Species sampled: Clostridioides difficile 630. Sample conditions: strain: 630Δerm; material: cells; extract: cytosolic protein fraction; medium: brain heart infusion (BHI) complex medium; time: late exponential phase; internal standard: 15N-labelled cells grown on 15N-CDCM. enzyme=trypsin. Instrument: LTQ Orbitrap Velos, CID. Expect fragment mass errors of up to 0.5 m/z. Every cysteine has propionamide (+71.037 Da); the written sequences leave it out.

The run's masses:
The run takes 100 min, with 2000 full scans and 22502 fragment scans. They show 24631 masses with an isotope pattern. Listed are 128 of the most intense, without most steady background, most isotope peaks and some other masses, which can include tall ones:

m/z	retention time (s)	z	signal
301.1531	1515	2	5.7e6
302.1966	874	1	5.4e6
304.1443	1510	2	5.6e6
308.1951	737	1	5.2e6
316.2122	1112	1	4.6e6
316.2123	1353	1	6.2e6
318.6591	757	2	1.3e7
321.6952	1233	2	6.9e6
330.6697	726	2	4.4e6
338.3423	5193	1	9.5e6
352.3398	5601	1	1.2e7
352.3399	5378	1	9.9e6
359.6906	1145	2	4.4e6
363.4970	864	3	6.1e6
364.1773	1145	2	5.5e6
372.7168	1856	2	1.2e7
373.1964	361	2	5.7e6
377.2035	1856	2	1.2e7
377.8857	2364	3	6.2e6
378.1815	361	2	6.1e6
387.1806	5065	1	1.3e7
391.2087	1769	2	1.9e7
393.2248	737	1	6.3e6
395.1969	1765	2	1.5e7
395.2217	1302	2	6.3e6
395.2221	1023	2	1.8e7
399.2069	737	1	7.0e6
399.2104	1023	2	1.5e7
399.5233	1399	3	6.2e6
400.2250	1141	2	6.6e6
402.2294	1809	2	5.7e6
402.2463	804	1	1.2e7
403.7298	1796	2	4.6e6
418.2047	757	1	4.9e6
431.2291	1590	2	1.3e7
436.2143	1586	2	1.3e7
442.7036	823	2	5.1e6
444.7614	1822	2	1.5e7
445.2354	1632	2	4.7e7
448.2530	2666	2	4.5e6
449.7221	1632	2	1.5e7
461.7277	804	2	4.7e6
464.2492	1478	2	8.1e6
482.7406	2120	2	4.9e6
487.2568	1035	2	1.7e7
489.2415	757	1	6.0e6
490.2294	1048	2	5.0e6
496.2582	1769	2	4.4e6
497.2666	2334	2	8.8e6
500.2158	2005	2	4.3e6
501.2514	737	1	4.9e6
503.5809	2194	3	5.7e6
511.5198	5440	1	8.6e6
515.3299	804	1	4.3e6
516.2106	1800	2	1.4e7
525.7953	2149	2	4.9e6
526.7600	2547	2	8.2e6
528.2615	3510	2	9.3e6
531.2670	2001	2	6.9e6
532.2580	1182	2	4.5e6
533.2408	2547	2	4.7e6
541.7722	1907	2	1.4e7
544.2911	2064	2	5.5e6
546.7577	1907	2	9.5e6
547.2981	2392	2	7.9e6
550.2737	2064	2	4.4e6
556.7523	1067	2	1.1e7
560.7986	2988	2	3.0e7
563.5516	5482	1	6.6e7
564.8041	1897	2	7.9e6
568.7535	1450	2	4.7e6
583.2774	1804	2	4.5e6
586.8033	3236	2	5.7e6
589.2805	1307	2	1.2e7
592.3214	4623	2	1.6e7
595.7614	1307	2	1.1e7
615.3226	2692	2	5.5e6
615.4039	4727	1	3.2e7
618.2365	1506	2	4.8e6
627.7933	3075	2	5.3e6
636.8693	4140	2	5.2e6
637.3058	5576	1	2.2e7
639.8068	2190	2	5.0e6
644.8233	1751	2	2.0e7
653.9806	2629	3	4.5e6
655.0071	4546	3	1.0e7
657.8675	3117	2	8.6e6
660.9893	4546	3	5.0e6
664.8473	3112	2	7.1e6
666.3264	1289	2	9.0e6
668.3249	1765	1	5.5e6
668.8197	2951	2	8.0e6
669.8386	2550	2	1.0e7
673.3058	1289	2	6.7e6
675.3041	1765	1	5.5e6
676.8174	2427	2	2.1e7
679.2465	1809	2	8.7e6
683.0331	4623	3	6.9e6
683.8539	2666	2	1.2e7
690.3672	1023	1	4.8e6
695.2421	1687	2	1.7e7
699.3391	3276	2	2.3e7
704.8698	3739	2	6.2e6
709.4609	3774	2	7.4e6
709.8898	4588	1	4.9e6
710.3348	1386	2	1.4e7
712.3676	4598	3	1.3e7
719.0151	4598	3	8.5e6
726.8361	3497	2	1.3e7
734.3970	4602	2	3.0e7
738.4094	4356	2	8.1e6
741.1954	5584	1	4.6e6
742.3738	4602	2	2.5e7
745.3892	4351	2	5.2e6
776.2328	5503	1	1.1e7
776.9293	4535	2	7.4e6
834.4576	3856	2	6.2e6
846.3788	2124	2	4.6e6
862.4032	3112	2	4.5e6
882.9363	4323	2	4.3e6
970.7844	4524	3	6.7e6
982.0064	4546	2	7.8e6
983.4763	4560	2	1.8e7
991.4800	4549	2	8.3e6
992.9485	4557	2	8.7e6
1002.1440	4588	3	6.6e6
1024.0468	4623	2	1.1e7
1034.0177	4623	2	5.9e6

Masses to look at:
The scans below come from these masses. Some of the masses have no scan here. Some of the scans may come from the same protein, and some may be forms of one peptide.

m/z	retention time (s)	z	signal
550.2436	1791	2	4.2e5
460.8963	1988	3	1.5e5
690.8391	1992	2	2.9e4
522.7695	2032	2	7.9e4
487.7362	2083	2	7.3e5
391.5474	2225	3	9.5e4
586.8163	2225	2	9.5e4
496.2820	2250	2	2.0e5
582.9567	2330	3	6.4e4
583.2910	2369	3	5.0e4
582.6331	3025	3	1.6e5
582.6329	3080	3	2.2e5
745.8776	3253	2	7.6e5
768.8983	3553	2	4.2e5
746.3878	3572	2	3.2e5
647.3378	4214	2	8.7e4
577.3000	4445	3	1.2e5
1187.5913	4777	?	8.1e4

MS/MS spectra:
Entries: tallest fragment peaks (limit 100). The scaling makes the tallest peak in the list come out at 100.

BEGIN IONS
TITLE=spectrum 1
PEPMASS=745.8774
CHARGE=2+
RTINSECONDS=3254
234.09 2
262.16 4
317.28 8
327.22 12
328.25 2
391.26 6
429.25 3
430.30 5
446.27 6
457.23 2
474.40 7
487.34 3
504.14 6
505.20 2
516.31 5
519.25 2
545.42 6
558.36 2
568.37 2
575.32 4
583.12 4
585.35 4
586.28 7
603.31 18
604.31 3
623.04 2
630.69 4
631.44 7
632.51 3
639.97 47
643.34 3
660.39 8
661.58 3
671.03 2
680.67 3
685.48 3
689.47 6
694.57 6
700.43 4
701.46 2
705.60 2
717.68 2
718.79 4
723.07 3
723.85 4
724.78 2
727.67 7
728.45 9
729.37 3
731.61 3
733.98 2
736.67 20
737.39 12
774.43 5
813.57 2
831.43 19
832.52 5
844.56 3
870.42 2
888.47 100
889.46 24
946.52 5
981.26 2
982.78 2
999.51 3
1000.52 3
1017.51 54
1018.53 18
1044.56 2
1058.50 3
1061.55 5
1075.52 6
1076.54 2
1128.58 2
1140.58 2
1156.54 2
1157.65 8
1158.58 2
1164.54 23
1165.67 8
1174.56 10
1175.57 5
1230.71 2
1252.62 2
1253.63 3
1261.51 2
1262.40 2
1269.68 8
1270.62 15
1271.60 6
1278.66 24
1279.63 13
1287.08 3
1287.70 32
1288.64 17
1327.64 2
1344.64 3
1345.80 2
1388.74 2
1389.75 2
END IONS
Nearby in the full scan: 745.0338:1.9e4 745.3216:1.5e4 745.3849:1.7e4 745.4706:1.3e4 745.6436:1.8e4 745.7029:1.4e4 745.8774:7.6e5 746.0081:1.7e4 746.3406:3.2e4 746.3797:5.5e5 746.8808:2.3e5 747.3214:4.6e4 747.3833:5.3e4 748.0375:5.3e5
Putative peptide: LVNFEGGNDDLIGK
Estimated probability: 99%
Protein: tRNA-2-methylthio-N(6)-dimethylallyladenosine synthase (miaB, Q187U6)
Peaks accounted for: 888.47 = y9, 1017.51 = y10, 639.97 = y12++, 1287.70 = b12, 889.46 = y9 isotope, 1278.66 = y12, 1164.54 = y11, 736.67 = prec-H2O++, 831.43 = y8 or b8, 603.31 = b5, 1018.53 = y10 isotope, 1288.64 = b12 isotope, 1270.62 = b12-NH3, 1279.63 = y12 isotope, 327.22 = b3, 1174.56 = b11, 660.39 = y6 or b6, 317.28 = y3, 1269.68 = b12-H2O, 1165.67 = y11 isotope, 586.28 = b5-NH3, 474.40 = b4, 545.42 = y5, 1271.60 = b12-NH3 isotope, 446.27 = a4, 946.52 = b9, 1175.57 = b11 isotope, 1061.55 = b10, 430.30 = y4, 774.43 = y7, 585.35 = b5-H2O, 700.43 = b7-NH3, 575.32 = a5, 604.31 = b5 isotope, 999.51 = y10-H2O, 1344.64 = b13, 1156.54 = b11-H2O, 701.46 = b7-NH3 isotope, 457.23 = b4-NH3, 870.42 = y9-H2O, 1345.80 = b13 isotope, 1327.64 = b13-NH3

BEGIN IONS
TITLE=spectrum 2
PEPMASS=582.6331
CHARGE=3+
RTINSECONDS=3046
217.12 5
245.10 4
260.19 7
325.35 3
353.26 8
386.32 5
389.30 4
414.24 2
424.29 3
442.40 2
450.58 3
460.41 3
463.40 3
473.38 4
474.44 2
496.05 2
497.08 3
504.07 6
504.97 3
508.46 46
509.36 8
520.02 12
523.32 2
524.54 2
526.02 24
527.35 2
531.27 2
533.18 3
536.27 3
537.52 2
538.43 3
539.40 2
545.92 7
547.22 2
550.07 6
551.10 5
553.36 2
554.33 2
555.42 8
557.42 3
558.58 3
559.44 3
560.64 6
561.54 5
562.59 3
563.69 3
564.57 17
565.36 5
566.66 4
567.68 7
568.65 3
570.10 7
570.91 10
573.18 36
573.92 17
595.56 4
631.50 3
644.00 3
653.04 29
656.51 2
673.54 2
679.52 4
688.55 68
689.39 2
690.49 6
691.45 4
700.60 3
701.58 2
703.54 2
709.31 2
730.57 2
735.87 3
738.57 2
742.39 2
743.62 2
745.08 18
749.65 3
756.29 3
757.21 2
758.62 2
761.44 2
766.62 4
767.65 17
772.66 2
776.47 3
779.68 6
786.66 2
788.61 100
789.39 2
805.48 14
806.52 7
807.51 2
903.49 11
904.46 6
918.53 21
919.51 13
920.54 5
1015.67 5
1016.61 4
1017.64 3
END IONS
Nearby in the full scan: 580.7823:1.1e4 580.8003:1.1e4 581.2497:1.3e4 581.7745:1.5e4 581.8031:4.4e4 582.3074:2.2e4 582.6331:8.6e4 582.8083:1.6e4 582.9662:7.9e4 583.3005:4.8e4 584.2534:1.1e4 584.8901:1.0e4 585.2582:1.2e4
Putative peptide: GISIADVM[Oxidation]TAGTHTISR
Estimated probability: 99%
Protein: 6-phospho-beta-glucosidase, bglA7 (bglA7, Q184X3)
Peaks accounted for: 788.61 = y15++, 688.55 = y13++, 653.04 = y12++, 526.02 = y15+++, 745.08 = y14++, 557.42 = b6, 442.40 = b5, 656.51 = b7

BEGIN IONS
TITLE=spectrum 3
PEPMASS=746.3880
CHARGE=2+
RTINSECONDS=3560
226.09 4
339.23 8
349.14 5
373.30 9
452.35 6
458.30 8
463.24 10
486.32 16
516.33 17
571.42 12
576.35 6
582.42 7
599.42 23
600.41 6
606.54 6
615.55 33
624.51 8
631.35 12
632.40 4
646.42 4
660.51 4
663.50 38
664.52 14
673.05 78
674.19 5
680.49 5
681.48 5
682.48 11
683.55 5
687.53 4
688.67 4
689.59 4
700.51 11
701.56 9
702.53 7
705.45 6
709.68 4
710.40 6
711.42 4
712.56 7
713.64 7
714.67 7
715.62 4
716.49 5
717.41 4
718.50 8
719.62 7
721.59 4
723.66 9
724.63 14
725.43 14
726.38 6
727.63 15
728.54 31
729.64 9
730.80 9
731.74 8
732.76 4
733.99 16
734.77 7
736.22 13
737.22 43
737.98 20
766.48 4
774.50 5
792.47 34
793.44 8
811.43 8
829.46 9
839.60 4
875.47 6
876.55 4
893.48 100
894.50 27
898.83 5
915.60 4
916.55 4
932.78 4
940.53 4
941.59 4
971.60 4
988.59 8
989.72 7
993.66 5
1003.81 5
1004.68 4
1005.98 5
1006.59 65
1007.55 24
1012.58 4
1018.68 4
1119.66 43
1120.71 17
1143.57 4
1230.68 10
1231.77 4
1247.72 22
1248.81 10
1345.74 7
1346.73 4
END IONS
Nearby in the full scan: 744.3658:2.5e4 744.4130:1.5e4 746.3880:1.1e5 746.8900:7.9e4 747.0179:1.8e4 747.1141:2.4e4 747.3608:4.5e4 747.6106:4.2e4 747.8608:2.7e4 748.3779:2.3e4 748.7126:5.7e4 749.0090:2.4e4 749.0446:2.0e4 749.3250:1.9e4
Putative peptide: FPQLLTESINSDK
Estimated probability: 99%
Protein: tRNA-2-methylthio-N(6)-dimethylallyladenosine synthase (miaB, Q187U6)
Peaks accounted for: 893.48 = y8, 673.05 = y12++, 1006.59 = y9, 737.22 = prec-H2O++, 1119.66 = y10, 663.50 = y6, 792.47 = y7, 615.55 = y11-H2O++, 894.50 = y8 isotope, 1007.55 = y9 isotope, 599.42 = b5, 1247.72 = y11, 1120.71 = y10 isotope, 486.32 = b4, 664.52 = y6 isotope, 571.42 = a5, 682.48 = b6-H2O, 700.51 = b6, 463.24 = y4, 1248.81 = y11 isotope, 1230.68 = b11, 829.46 = b7, 373.30 = b3, 793.44 = y7 isotope, 811.43 = b7-H2O, 458.30 = a4, 988.59 = y9-H2O, 582.42 = b5-NH3, 1345.74 = b12, 875.47 = y8-H2O, 576.35 = y5, 600.41 = b5 isotope, 774.50 = y7-H2O, 349.14 = y3, 1231.77 = b11 isotope, 1346.73 = b12 isotope, 1012.58 = b9-NH3, 1143.57 = b10, 916.55 = b8, 646.42 = y6-NH3

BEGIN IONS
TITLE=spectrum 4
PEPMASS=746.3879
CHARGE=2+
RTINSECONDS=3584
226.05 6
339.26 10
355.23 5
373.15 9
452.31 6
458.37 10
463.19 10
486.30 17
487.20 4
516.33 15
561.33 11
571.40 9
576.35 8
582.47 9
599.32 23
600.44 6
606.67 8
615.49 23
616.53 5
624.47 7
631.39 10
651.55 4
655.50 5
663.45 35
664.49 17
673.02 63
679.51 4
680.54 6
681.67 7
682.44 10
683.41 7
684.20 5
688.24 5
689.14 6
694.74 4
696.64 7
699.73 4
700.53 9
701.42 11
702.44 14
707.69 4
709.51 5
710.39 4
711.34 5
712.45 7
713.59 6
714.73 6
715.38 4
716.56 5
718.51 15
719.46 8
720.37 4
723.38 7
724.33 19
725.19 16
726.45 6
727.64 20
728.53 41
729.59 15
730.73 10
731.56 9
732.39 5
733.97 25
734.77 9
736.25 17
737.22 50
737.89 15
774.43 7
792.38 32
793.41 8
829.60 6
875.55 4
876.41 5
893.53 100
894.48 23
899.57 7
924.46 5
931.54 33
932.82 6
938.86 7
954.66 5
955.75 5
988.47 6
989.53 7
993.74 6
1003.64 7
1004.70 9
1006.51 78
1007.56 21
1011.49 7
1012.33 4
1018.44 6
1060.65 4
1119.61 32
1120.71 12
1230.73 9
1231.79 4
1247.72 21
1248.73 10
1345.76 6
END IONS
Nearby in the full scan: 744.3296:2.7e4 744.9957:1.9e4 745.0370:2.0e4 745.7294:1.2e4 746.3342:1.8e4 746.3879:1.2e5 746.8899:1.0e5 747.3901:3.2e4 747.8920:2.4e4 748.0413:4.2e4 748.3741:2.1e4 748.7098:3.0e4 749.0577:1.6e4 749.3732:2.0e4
The same precursor as scan 3 and at about the same time. Shared peaks include that scan's y5, y6, y7, y8, y9, y10, y11 and y12++.
Putative peptide: FPQLLTESINSDK
Estimated probability: 99%
Protein: tRNA-2-methylthio-N(6)-dimethylallyladenosine synthase (miaB, Q187U6)
Peaks accounted for: 893.53 = y8, 1006.51 = y9, 673.02 = y12++, 737.22 = prec-H2O++, 663.45 = y6, 1119.61 = y10, 792.38 = y7, 615.49 = y11-H2O++, 599.32 = b5, 894.48 = y8 isotope, 1007.56 = y9 isotope, 1247.72 = y11, 664.49 = y6 isotope, 486.30 = b4, 1120.71 = y10 isotope, 682.44 = b6-H2O, 1248.73 = y11 isotope, 463.19 = y4, 458.37 = a4, 1230.73 = b11, 571.40 = a5, 700.53 = b6, 582.47 = b5-NH3, 373.15 = b3, 793.41 = y7 isotope, 576.35 = y5, 624.47 = y11++, 774.43 = y7-H2O, 989.53 = y9-NH3, 1011.49 = b9-H2O, 988.47 = y9-H2O, 1345.76 = b12, 600.44 = b5 isotope, 829.60 = b7, 876.41 = y8-NH3, 355.23 = b3-H2O, 1012.33 = b9-H2O isotope, 487.20 = b4 isotope, 1231.79 = b11 isotope

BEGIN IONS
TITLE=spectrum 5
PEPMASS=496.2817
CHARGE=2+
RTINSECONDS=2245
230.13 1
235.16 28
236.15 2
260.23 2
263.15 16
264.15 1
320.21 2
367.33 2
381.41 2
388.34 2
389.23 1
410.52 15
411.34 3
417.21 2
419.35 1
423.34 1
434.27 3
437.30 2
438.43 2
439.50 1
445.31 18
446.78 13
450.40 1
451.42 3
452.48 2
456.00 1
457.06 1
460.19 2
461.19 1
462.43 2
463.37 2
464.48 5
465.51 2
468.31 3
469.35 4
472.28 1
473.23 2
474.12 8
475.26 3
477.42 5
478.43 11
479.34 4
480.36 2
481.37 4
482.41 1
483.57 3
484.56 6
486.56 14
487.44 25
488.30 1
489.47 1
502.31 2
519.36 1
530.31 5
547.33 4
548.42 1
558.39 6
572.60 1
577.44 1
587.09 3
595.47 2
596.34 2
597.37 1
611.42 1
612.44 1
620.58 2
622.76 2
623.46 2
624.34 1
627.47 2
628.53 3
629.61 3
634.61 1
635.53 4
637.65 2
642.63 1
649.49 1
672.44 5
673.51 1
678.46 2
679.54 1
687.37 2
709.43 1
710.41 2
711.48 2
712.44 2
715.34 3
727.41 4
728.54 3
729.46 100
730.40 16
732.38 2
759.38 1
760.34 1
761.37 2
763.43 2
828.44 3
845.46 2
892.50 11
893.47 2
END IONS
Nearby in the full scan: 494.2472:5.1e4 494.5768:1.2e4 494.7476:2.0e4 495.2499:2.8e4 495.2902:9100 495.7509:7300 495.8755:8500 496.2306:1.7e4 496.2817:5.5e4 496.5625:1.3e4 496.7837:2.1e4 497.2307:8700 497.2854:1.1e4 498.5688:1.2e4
Putative peptide: VYGNLGQLK
Estimated probability: 99%
Protein: tRNA-2-methylthio-N(6)-dimethylallyladenosine synthase (miaB, Q187U6)
Peaks accounted for: 729.46 = y7, 235.16 = a2, 487.44 = prec-H2O++, 445.31 = y4, 263.15 = b2, 730.40 = y7 isotope, 446.78 = y8++, 892.50 = y8, 558.39 = y5, 530.31 = b5-NH3, 672.44 = y6, 547.33 = b5, 828.44 = b8-NH3, 434.27 = b4, 715.34 = b7-NH3, 712.44 = y7-NH3, 893.47 = y8 isotope, 320.21 = b3, 260.23 = y2, 845.46 = b8, 673.51 = y6 isotope, 548.42 = b5 isotope

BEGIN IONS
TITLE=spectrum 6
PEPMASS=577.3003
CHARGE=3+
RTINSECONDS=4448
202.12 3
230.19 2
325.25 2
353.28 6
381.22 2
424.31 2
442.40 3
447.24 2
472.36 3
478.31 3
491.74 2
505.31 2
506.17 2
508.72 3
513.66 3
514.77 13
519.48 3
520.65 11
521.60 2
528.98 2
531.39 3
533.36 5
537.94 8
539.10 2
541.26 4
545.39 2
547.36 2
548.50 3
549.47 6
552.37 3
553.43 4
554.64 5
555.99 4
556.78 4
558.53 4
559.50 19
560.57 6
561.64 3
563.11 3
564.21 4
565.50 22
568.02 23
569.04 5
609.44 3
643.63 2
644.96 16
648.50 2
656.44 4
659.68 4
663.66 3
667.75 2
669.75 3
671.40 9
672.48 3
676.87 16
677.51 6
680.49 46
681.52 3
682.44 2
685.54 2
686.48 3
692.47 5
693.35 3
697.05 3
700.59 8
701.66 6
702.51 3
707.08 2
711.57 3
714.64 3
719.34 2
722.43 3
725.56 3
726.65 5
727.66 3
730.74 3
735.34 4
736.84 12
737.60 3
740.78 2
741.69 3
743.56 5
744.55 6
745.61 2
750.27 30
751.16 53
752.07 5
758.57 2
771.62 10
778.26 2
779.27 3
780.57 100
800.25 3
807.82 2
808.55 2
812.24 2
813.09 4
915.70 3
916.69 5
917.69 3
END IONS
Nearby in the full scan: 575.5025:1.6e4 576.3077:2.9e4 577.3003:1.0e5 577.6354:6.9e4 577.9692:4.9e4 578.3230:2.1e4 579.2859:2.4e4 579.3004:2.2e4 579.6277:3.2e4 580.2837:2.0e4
Compared with scan 2, the neutral mass is about 16.00 Da lighter. The peaks in common include that scan's b7. Moved by the same mass, divided by the ion's charge: that scan's y12++ to 644.96, y13++ to 680.49, y14++ to 736.84, y15++ to 780.57, y15+++ to 520.65.
Putative peptide: GISIADVMTAGTHTISR
Estimated probability: 99%
Protein: 6-phospho-beta-glucosidase, bglA7 (bglA7, Q184X3)
Peaks accounted for: 780.57 = y15++, 680.49 = y13++, 559.50 = b12++, 644.96 = y12++, 514.77 = y15-H2O+++, 736.84 = y14++, 520.65 = y15+++, 771.62 = y7 or y15-H2O++, 671.40 = y13-H2O++, 537.94 = y10++, 656.44 = b7

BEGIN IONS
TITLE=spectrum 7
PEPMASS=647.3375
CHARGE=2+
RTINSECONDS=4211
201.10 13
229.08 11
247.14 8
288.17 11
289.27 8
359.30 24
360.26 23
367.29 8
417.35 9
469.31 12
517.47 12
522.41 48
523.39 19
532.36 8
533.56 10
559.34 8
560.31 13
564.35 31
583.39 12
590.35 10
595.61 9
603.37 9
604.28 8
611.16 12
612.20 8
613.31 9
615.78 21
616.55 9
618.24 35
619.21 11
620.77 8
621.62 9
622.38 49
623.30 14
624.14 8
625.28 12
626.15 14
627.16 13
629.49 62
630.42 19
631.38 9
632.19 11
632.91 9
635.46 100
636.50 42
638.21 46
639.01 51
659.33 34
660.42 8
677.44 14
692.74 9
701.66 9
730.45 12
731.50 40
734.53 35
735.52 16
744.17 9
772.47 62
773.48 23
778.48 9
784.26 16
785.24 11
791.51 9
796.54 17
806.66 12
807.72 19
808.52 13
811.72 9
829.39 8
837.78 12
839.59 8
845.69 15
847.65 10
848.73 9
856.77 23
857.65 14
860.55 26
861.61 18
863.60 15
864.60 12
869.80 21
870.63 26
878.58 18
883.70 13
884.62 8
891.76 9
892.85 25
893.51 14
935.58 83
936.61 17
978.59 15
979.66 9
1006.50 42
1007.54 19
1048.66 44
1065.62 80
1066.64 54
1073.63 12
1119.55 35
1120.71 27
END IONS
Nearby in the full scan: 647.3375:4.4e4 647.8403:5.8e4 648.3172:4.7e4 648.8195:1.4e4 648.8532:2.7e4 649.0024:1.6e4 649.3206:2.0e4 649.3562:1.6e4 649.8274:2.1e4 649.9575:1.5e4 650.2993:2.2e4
Putative peptide: DISDEVIYAIR
Estimated probability: 99%
Protein: tRNA-2-methylthio-N(6)-dimethylallyladenosine synthase (miaB, Q187U6)
Peaks accounted for: 635.46 = y5, 935.58 = b8, 1065.62 = y9, 772.47 = b7, 1066.64 = y9 isotope, 522.41 = y4, 638.21 = prec-H2O++, 1006.50 = b9, 636.50 = y5 isotope, 1119.55 = b10, 734.53 = y6, 659.33 = b6, 1120.71 = b10 isotope, 359.30 = y3, 773.48 = b7 isotope, 523.39 = y4 isotope, 1007.54 = b9 isotope, 936.61 = b8 isotope, 735.52 = y6 isotope, 978.59 = y8, 863.60 = y7, 201.10 = a2, 560.31 = b5, 288.17 = a3 or y2, 229.08 = b2, 533.56 = y9++, 979.66 = y8 isotope, 660.42 = b6 isotope, 532.36 = a5

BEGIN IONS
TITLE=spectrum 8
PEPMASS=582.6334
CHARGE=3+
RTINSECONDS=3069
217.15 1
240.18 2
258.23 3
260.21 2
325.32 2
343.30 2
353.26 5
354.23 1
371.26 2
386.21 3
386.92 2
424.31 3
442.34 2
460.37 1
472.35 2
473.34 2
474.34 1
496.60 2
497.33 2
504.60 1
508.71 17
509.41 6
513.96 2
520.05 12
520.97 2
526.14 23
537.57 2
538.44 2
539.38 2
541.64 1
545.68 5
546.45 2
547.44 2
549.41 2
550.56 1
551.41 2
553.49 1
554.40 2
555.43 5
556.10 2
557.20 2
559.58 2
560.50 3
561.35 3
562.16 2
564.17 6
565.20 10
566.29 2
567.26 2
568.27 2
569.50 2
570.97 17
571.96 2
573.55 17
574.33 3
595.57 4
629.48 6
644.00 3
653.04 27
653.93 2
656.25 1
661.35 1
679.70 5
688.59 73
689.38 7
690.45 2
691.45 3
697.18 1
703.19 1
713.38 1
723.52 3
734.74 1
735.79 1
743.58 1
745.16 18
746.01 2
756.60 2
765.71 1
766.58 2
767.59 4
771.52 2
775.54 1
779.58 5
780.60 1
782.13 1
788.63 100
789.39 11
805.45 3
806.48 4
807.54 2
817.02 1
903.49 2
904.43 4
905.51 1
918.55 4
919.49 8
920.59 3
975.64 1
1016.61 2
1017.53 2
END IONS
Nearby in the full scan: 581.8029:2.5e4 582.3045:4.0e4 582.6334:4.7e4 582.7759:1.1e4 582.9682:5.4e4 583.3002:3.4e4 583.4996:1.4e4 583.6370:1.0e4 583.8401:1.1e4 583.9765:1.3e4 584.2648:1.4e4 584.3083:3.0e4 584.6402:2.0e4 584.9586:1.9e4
The same precursor as scan 2 and at about the same time. The peaks in common include scan 2's b5, y12++, y13++, y14++, y15++ and y15+++.
Putative peptide: GISIADVM[Oxidation]TAGTHTISR
Estimated probability: 99%
Protein: 6-phospho-beta-glucosidase, bglA7 (bglA7, Q184X3)
Peaks accounted for: 788.63 = y15++, 688.59 = y13++, 653.04 = y12++, 526.14 = y15+++, 745.16 = y14++, 520.05 = y15-H2O+++, 353.26 = b4-H2O, 904.43 = b9, 258.23 = b3, 442.34 = b5, 472.35 = y9++, 371.26 = b4, 240.18 = b3-H2O, 905.51 = b9 isotope, 354.23 = b4-H2O isotope

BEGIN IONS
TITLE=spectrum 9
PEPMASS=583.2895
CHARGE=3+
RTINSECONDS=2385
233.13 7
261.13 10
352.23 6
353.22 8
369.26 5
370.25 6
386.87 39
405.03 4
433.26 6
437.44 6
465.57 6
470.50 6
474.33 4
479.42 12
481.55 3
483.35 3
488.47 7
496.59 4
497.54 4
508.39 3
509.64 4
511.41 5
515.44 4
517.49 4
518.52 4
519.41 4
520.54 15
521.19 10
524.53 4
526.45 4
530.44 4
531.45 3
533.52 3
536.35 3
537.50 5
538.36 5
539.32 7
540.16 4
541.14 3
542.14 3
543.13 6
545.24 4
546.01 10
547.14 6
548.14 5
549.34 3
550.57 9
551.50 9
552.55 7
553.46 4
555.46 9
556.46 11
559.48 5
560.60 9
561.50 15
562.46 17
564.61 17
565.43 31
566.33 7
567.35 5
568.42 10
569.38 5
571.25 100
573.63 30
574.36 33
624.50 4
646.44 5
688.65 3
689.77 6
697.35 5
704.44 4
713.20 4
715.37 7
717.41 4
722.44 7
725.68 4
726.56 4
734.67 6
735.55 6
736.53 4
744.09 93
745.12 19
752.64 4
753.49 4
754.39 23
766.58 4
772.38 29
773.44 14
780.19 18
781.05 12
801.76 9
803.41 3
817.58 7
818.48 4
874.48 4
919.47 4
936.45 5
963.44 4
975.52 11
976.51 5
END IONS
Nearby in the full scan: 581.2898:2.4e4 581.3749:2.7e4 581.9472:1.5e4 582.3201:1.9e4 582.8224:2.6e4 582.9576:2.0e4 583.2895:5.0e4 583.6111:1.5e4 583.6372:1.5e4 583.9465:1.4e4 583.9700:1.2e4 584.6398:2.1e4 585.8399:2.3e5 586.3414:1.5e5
Putative peptide: IFPKGDESTPNEDGLK as its M+1 isotope
Estimated probability: 98%
Protein: 6-phospho-beta-glucosidase, bglA7 (bglA7, Q184X3)
Peaks accounted for: 744.09 = y14++, 386.87 = y7++, 772.38 = y7, 754.39 = y7-H2O, 561.50 = y5, 773.44 = y7 isotope, 479.42 = b9-H2O++, 975.52 = b9, 261.13 = b2, 976.51 = b9 isotope, 874.48 = b8

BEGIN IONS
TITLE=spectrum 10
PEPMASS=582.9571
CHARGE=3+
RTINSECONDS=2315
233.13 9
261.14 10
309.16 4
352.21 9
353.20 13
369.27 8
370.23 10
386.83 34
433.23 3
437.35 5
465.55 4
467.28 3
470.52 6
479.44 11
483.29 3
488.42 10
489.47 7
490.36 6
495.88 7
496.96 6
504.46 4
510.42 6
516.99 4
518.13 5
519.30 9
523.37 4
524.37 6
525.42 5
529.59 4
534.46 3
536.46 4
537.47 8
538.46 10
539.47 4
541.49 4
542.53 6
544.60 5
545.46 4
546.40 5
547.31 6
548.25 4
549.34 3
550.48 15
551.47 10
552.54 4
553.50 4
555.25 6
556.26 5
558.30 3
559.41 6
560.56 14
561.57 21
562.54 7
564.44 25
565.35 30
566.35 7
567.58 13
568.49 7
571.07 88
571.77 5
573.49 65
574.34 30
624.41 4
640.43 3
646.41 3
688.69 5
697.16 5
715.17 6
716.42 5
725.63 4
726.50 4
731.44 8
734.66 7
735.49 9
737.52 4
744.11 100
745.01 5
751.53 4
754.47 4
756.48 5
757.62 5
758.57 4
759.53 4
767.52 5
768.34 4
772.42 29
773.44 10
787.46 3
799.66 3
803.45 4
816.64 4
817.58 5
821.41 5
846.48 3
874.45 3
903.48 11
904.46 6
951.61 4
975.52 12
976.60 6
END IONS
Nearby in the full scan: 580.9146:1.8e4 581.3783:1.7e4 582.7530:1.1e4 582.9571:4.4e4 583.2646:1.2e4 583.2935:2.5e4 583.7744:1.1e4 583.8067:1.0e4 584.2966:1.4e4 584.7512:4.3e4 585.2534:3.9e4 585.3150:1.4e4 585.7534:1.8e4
Putative peptide: IFPKGDESTPNEDGLK
Estimated probability: 98%
Protein: 6-phospho-beta-glucosidase, bglA7 (bglA7, Q184X3)
Peaks accounted for: 744.11 = y14++, 386.83 = y7++, 772.42 = y7, 561.57 = y5, 975.52 = b9, 479.44 = b9-H2O++, 773.44 = y7 isotope, 261.14 = b2, 488.42 = b9++, 233.13 = a2, 562.54 = y5 isotope, 976.60 = b9 isotope, 874.45 = b8, 787.46 = b7

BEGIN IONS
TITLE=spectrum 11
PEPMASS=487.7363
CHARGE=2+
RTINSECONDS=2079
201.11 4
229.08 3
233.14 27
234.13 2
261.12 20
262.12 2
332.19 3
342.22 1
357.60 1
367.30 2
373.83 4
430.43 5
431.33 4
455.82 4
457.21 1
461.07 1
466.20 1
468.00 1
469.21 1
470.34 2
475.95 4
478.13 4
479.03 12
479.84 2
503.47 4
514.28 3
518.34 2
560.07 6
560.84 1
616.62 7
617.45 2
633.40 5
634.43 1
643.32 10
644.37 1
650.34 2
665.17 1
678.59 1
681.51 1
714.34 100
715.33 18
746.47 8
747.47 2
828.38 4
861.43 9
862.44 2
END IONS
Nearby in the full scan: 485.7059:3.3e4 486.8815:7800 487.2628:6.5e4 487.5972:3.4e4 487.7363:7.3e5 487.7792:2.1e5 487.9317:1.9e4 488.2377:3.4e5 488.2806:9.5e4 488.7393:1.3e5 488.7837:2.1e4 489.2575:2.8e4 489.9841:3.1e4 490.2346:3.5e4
Putative peptide: LFAEM[Oxidation]GYK
Estimated probability: 99%
Protein: 6-phospho-beta-glucosidase, bglA7 (bglA7, Q184X3)
Peaks accounted for: 714.34 = y6, 233.14 = a2, 261.12 = b2, 715.33 = y6 isotope, 479.03 = prec-H2O++, 643.32 = y5, 861.43 = y7, 828.38 = b7, 514.28 = y4, 332.19 = b3, 862.44 = y7 isotope, 644.37 = y5 isotope

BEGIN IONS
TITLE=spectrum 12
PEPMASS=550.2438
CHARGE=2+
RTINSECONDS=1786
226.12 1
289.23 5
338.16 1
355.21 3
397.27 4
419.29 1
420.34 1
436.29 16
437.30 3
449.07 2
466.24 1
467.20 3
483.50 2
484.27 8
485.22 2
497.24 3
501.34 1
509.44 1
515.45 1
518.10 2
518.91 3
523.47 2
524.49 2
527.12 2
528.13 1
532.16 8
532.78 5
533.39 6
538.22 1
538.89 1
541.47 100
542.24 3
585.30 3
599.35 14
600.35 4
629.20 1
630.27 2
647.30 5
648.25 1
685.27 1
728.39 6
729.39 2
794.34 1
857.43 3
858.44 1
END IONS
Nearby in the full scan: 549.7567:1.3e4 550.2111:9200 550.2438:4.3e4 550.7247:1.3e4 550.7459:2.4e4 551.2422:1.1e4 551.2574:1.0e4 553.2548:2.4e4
Putative peptide: QNEEYFNR
Estimated probability: 99%
Protein: tRNA-2-methylthio-N(6)-dimethylallyladenosine synthase (miaB, Q187U6)
Peaks accounted for: 541.47 = prec-H2O++, 436.29 = y3, 599.35 = y4, 484.27 = b4-NH3, 728.39 = y5, 289.23 = y2, 647.30 = b5-NH3, 600.35 = y4 isotope, 857.43 = y6, 355.21 = b3-NH3, 437.30 = y3 isotope, 729.39 = y5 isotope, 485.22 = b4-NH3 isotope, 648.25 = b5-NH3 isotope, 858.44 = y6 isotope

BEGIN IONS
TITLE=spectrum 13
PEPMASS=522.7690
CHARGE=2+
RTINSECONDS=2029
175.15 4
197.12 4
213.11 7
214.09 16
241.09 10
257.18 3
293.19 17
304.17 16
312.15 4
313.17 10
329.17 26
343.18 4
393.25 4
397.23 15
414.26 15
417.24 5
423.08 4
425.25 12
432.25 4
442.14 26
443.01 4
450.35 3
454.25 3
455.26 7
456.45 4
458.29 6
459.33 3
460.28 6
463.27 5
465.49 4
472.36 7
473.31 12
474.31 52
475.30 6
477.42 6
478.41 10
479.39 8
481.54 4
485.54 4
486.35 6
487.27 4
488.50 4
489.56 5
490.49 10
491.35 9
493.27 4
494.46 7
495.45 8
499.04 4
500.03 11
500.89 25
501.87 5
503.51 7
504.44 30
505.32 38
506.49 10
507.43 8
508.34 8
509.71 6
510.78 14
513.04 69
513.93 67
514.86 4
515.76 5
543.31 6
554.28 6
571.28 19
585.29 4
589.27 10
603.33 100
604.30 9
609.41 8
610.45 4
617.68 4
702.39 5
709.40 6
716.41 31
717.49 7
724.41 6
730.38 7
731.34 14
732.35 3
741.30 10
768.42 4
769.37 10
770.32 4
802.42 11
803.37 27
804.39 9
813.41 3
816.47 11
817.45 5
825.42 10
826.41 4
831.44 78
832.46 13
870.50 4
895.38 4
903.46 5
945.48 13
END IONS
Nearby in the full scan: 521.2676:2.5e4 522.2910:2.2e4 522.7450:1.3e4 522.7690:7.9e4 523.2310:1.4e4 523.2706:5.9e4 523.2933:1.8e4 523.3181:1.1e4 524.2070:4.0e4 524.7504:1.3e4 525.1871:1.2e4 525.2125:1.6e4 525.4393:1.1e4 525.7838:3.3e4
Putative peptide: VNDIEGIER
Estimated probability: 99%
Protein: tRNA-2-methylthio-N(6)-dimethylallyladenosine synthase (miaB, Q187U6)
Peaks accounted for: 603.33 = y5, 831.44 = y7, 474.31 = y4, 716.41 = y6, 329.17 = b3, 442.14 = b4, 571.28 = b5, 304.17 = y2, 214.09 = b2, 414.26 = a4, 945.48 = y8, 832.46 = y7 isotope, 473.31 = y8++, 425.25 = b4-NH3, 741.30 = b7, 604.30 = y5 isotope, 717.49 = y6 isotope, 554.28 = b5-NH3, 475.30 = y4 isotope, 724.41 = b7-NH3, 543.31 = a5, 417.24 = y3, 443.01 = b4 isotope, 585.29 = y5-H2O, 175.15 = y1, 197.12 = b2-NH3, 870.50 = b8, 312.15 = b3-NH3, 813.41 = y7-H2O

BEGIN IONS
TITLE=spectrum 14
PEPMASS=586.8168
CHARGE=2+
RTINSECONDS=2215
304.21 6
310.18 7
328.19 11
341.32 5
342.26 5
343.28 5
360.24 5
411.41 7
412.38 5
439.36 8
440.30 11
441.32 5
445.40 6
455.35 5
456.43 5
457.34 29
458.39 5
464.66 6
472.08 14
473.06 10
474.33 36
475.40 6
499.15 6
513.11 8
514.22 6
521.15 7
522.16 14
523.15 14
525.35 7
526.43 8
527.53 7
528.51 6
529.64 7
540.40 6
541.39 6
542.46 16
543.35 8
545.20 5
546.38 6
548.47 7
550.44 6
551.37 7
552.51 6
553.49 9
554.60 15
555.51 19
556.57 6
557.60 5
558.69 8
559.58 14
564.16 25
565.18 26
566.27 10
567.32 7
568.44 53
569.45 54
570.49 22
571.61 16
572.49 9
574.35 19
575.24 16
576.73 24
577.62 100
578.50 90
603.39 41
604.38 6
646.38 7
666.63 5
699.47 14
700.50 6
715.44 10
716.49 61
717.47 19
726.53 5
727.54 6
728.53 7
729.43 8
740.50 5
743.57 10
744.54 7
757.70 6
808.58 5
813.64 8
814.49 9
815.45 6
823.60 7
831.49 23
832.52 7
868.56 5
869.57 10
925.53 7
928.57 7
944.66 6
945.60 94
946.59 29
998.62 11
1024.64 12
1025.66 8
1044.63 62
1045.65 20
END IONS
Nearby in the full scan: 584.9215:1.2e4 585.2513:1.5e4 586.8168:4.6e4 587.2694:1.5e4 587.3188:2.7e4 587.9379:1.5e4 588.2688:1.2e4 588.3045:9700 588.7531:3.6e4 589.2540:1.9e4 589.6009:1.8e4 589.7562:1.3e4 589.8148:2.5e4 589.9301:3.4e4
Against scan 13, this peptide measures about 128.10 Da heavier. Shared peaks include that scan's y2, y4, y5, y6, y7 and y8. Shifted by that mass: that scan's b3 to 457.34 (b4 here), b5 to 699.47 (b6 here), b7 to 869.57 (b8 here), b8 to 998.62 (b9 here).
Putative peptide: KVNDIEGIER
Estimated probability: 99%
Protein: tRNA-2-methylthio-N(6)-dimethylallyladenosine synthase (miaB, Q187U6)
Peaks accounted for: 577.62 = prec-H2O++, 945.60 = y8, 1044.63 = y9, 716.49 = y6, 603.39 = y5, 474.33 = y4, 946.59 = y8 isotope, 457.34 = b4, 831.49 = y7, 1045.65 = y9 isotope, 717.47 = y6 isotope, 542.46 = a5, 523.15 = y9++, 699.47 = b6, 998.62 = b9, 440.30 = b4-NH3, 869.57 = b8, 814.49 = y7-NH3, 439.36 = b4-H2O, 928.57 = y8-NH3, 728.53 = a7, 832.52 = y7 isotope, 475.40 = y4 isotope, 815.45 = y7-NH3 isotope, 700.50 = b6 isotope, 604.38 = y5 isotope, 304.21 = y2, 456.43 = y4-H2O, 458.39 = b4 isotope

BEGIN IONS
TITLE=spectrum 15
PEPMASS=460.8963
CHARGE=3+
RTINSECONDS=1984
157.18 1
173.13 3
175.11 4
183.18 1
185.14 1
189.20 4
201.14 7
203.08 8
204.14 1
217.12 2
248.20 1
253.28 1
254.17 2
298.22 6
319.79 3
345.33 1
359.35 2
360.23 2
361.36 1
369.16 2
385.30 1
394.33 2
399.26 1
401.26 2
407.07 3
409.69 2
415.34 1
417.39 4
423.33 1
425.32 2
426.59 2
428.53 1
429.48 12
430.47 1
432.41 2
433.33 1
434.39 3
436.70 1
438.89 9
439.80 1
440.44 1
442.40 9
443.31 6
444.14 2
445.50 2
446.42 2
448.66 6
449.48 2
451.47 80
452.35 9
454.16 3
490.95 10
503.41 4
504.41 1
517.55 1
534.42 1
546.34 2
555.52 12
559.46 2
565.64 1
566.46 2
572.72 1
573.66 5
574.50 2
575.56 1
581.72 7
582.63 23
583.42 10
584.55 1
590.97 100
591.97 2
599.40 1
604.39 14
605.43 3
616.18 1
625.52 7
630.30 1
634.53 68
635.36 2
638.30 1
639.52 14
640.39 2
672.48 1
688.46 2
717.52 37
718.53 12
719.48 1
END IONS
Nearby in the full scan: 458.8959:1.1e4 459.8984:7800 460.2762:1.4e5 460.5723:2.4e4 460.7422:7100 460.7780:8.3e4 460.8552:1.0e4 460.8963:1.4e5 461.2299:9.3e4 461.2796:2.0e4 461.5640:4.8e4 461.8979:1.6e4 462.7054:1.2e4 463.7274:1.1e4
Putative peptide: ISAEINDGYKDR
Estimated probability: 99%
Protein: tRNA-2-methylthio-N(6)-dimethylallyladenosine synthase (miaB, Q187U6)
Peaks accounted for: 590.97 = y10++, 634.53 = y11++, 555.52 = y9++, 490.95 = y8++, 201.14 = b2, 175.11 = y1, 173.13 = a2, 434.39 = y7++, 319.79 = y5++

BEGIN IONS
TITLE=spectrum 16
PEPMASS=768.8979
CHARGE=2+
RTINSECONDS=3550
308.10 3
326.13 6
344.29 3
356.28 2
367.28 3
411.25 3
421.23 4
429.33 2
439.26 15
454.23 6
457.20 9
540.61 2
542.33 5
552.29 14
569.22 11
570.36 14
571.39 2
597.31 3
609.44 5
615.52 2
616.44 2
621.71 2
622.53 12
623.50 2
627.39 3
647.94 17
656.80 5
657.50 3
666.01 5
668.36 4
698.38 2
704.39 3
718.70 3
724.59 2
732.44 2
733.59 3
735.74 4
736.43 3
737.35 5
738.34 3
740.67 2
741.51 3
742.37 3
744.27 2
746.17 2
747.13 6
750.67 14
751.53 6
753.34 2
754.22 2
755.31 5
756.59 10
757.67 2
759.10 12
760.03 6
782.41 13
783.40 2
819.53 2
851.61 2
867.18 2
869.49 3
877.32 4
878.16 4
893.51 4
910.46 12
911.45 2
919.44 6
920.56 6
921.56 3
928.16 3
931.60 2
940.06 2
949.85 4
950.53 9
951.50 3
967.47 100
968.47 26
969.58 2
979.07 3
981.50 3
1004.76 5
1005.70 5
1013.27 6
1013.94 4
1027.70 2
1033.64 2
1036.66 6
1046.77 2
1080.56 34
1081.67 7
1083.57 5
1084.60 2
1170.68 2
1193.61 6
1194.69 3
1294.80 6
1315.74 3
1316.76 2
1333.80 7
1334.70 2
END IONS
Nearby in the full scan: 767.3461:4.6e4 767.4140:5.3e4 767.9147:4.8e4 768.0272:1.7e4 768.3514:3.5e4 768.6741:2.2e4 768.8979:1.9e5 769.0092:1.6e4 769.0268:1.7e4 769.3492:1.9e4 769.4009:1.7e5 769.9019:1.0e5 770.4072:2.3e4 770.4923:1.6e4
Putative peptide: EITLLGQNVDSYGK
Estimated probability: 99%
Protein: tRNA-2-methylthio-N(6)-dimethylallyladenosine synthase (miaB, Q187U6)
Peaks accounted for: 967.47 = y9, 1080.56 = y10, 647.94 = y12++, 439.26 = b4-H2O, 570.36 = b5, 552.29 = y5-NH3 or b5-H2O, 782.41 = y7, 910.46 = y8, 569.22 = y5, 950.53 = b9-H2O, 457.20 = b4, 1333.80 = b12, 1081.67 = y10 isotope, 454.23 = y4, 326.13 = b3-H2O, 1193.61 = y11, 737.35 = b7-H2O, 542.33 = a5, 609.44 = b6-H2O, 1083.57 = b10, 668.36 = y6, 627.39 = b6, 367.28 = y3, 344.29 = b3, 869.49 = b8, 1315.74 = b12-H2O, 1194.69 = y11 isotope, 1316.76 = b12-H2O isotope, 783.40 = y7 isotope, 429.33 = a4, 1334.70 = b12 isotope, 1170.68 = b11, 911.45 = y8 isotope, 571.39 = b5 isotope, 1084.60 = b10 isotope

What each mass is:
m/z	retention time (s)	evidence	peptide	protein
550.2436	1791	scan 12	QNEEYFNR	miaB
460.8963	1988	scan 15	ISAEINDGYKDR	miaB
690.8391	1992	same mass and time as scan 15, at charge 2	ISAEINDGYKDR	miaB
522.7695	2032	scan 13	VNDIEGIER	miaB
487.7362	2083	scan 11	LFAEM[Oxidation]GYK	bglA7
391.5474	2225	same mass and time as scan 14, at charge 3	KVNDIEGIER	miaB
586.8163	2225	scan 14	KVNDIEGIER	miaB
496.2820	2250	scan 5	VYGNLGQLK	miaB
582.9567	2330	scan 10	IFPKGDESTPNEDGLK	bglA7
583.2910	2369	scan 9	IFPKGDESTPNEDGLK as its M+1 isotope	bglA7
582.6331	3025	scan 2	GISIADVM[Oxidation]TAGTHTISR	bglA7
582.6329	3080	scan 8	GISIADVM[Oxidation]TAGTHTISR	bglA7
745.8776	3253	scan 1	LVNFEGGNDDLIGK	miaB
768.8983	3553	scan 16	EITLLGQNVDSYGK	miaB
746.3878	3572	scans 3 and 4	FPQLLTESINSDK	miaB
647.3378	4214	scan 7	DISDEVIYAIR	miaB
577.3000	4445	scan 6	GISIADVMTAGTHTISR	bglA7
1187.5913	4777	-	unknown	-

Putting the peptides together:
- Scans 1, 3, 4, 5, 7, 12, 13, 14, 15 and 16: 9 peptides of tRNA-2-methylthio-N(6)-dimethylallyladenosine synthase (miaB, Q187U6). These scans cover residues 27-34, 94-102, 148-160, 232-245, 259-268, 278-288, 407-418 and 444-457 of its 478 residues.
- Scans 2, 6, 8, 9, 10 and 11: 3 peptides of 6-phospho-beta-glucosidase, bglA7 (bglA7, Q184X3). These scans cover residues 28-44, 74-81 and 92-107 of its 477 residues.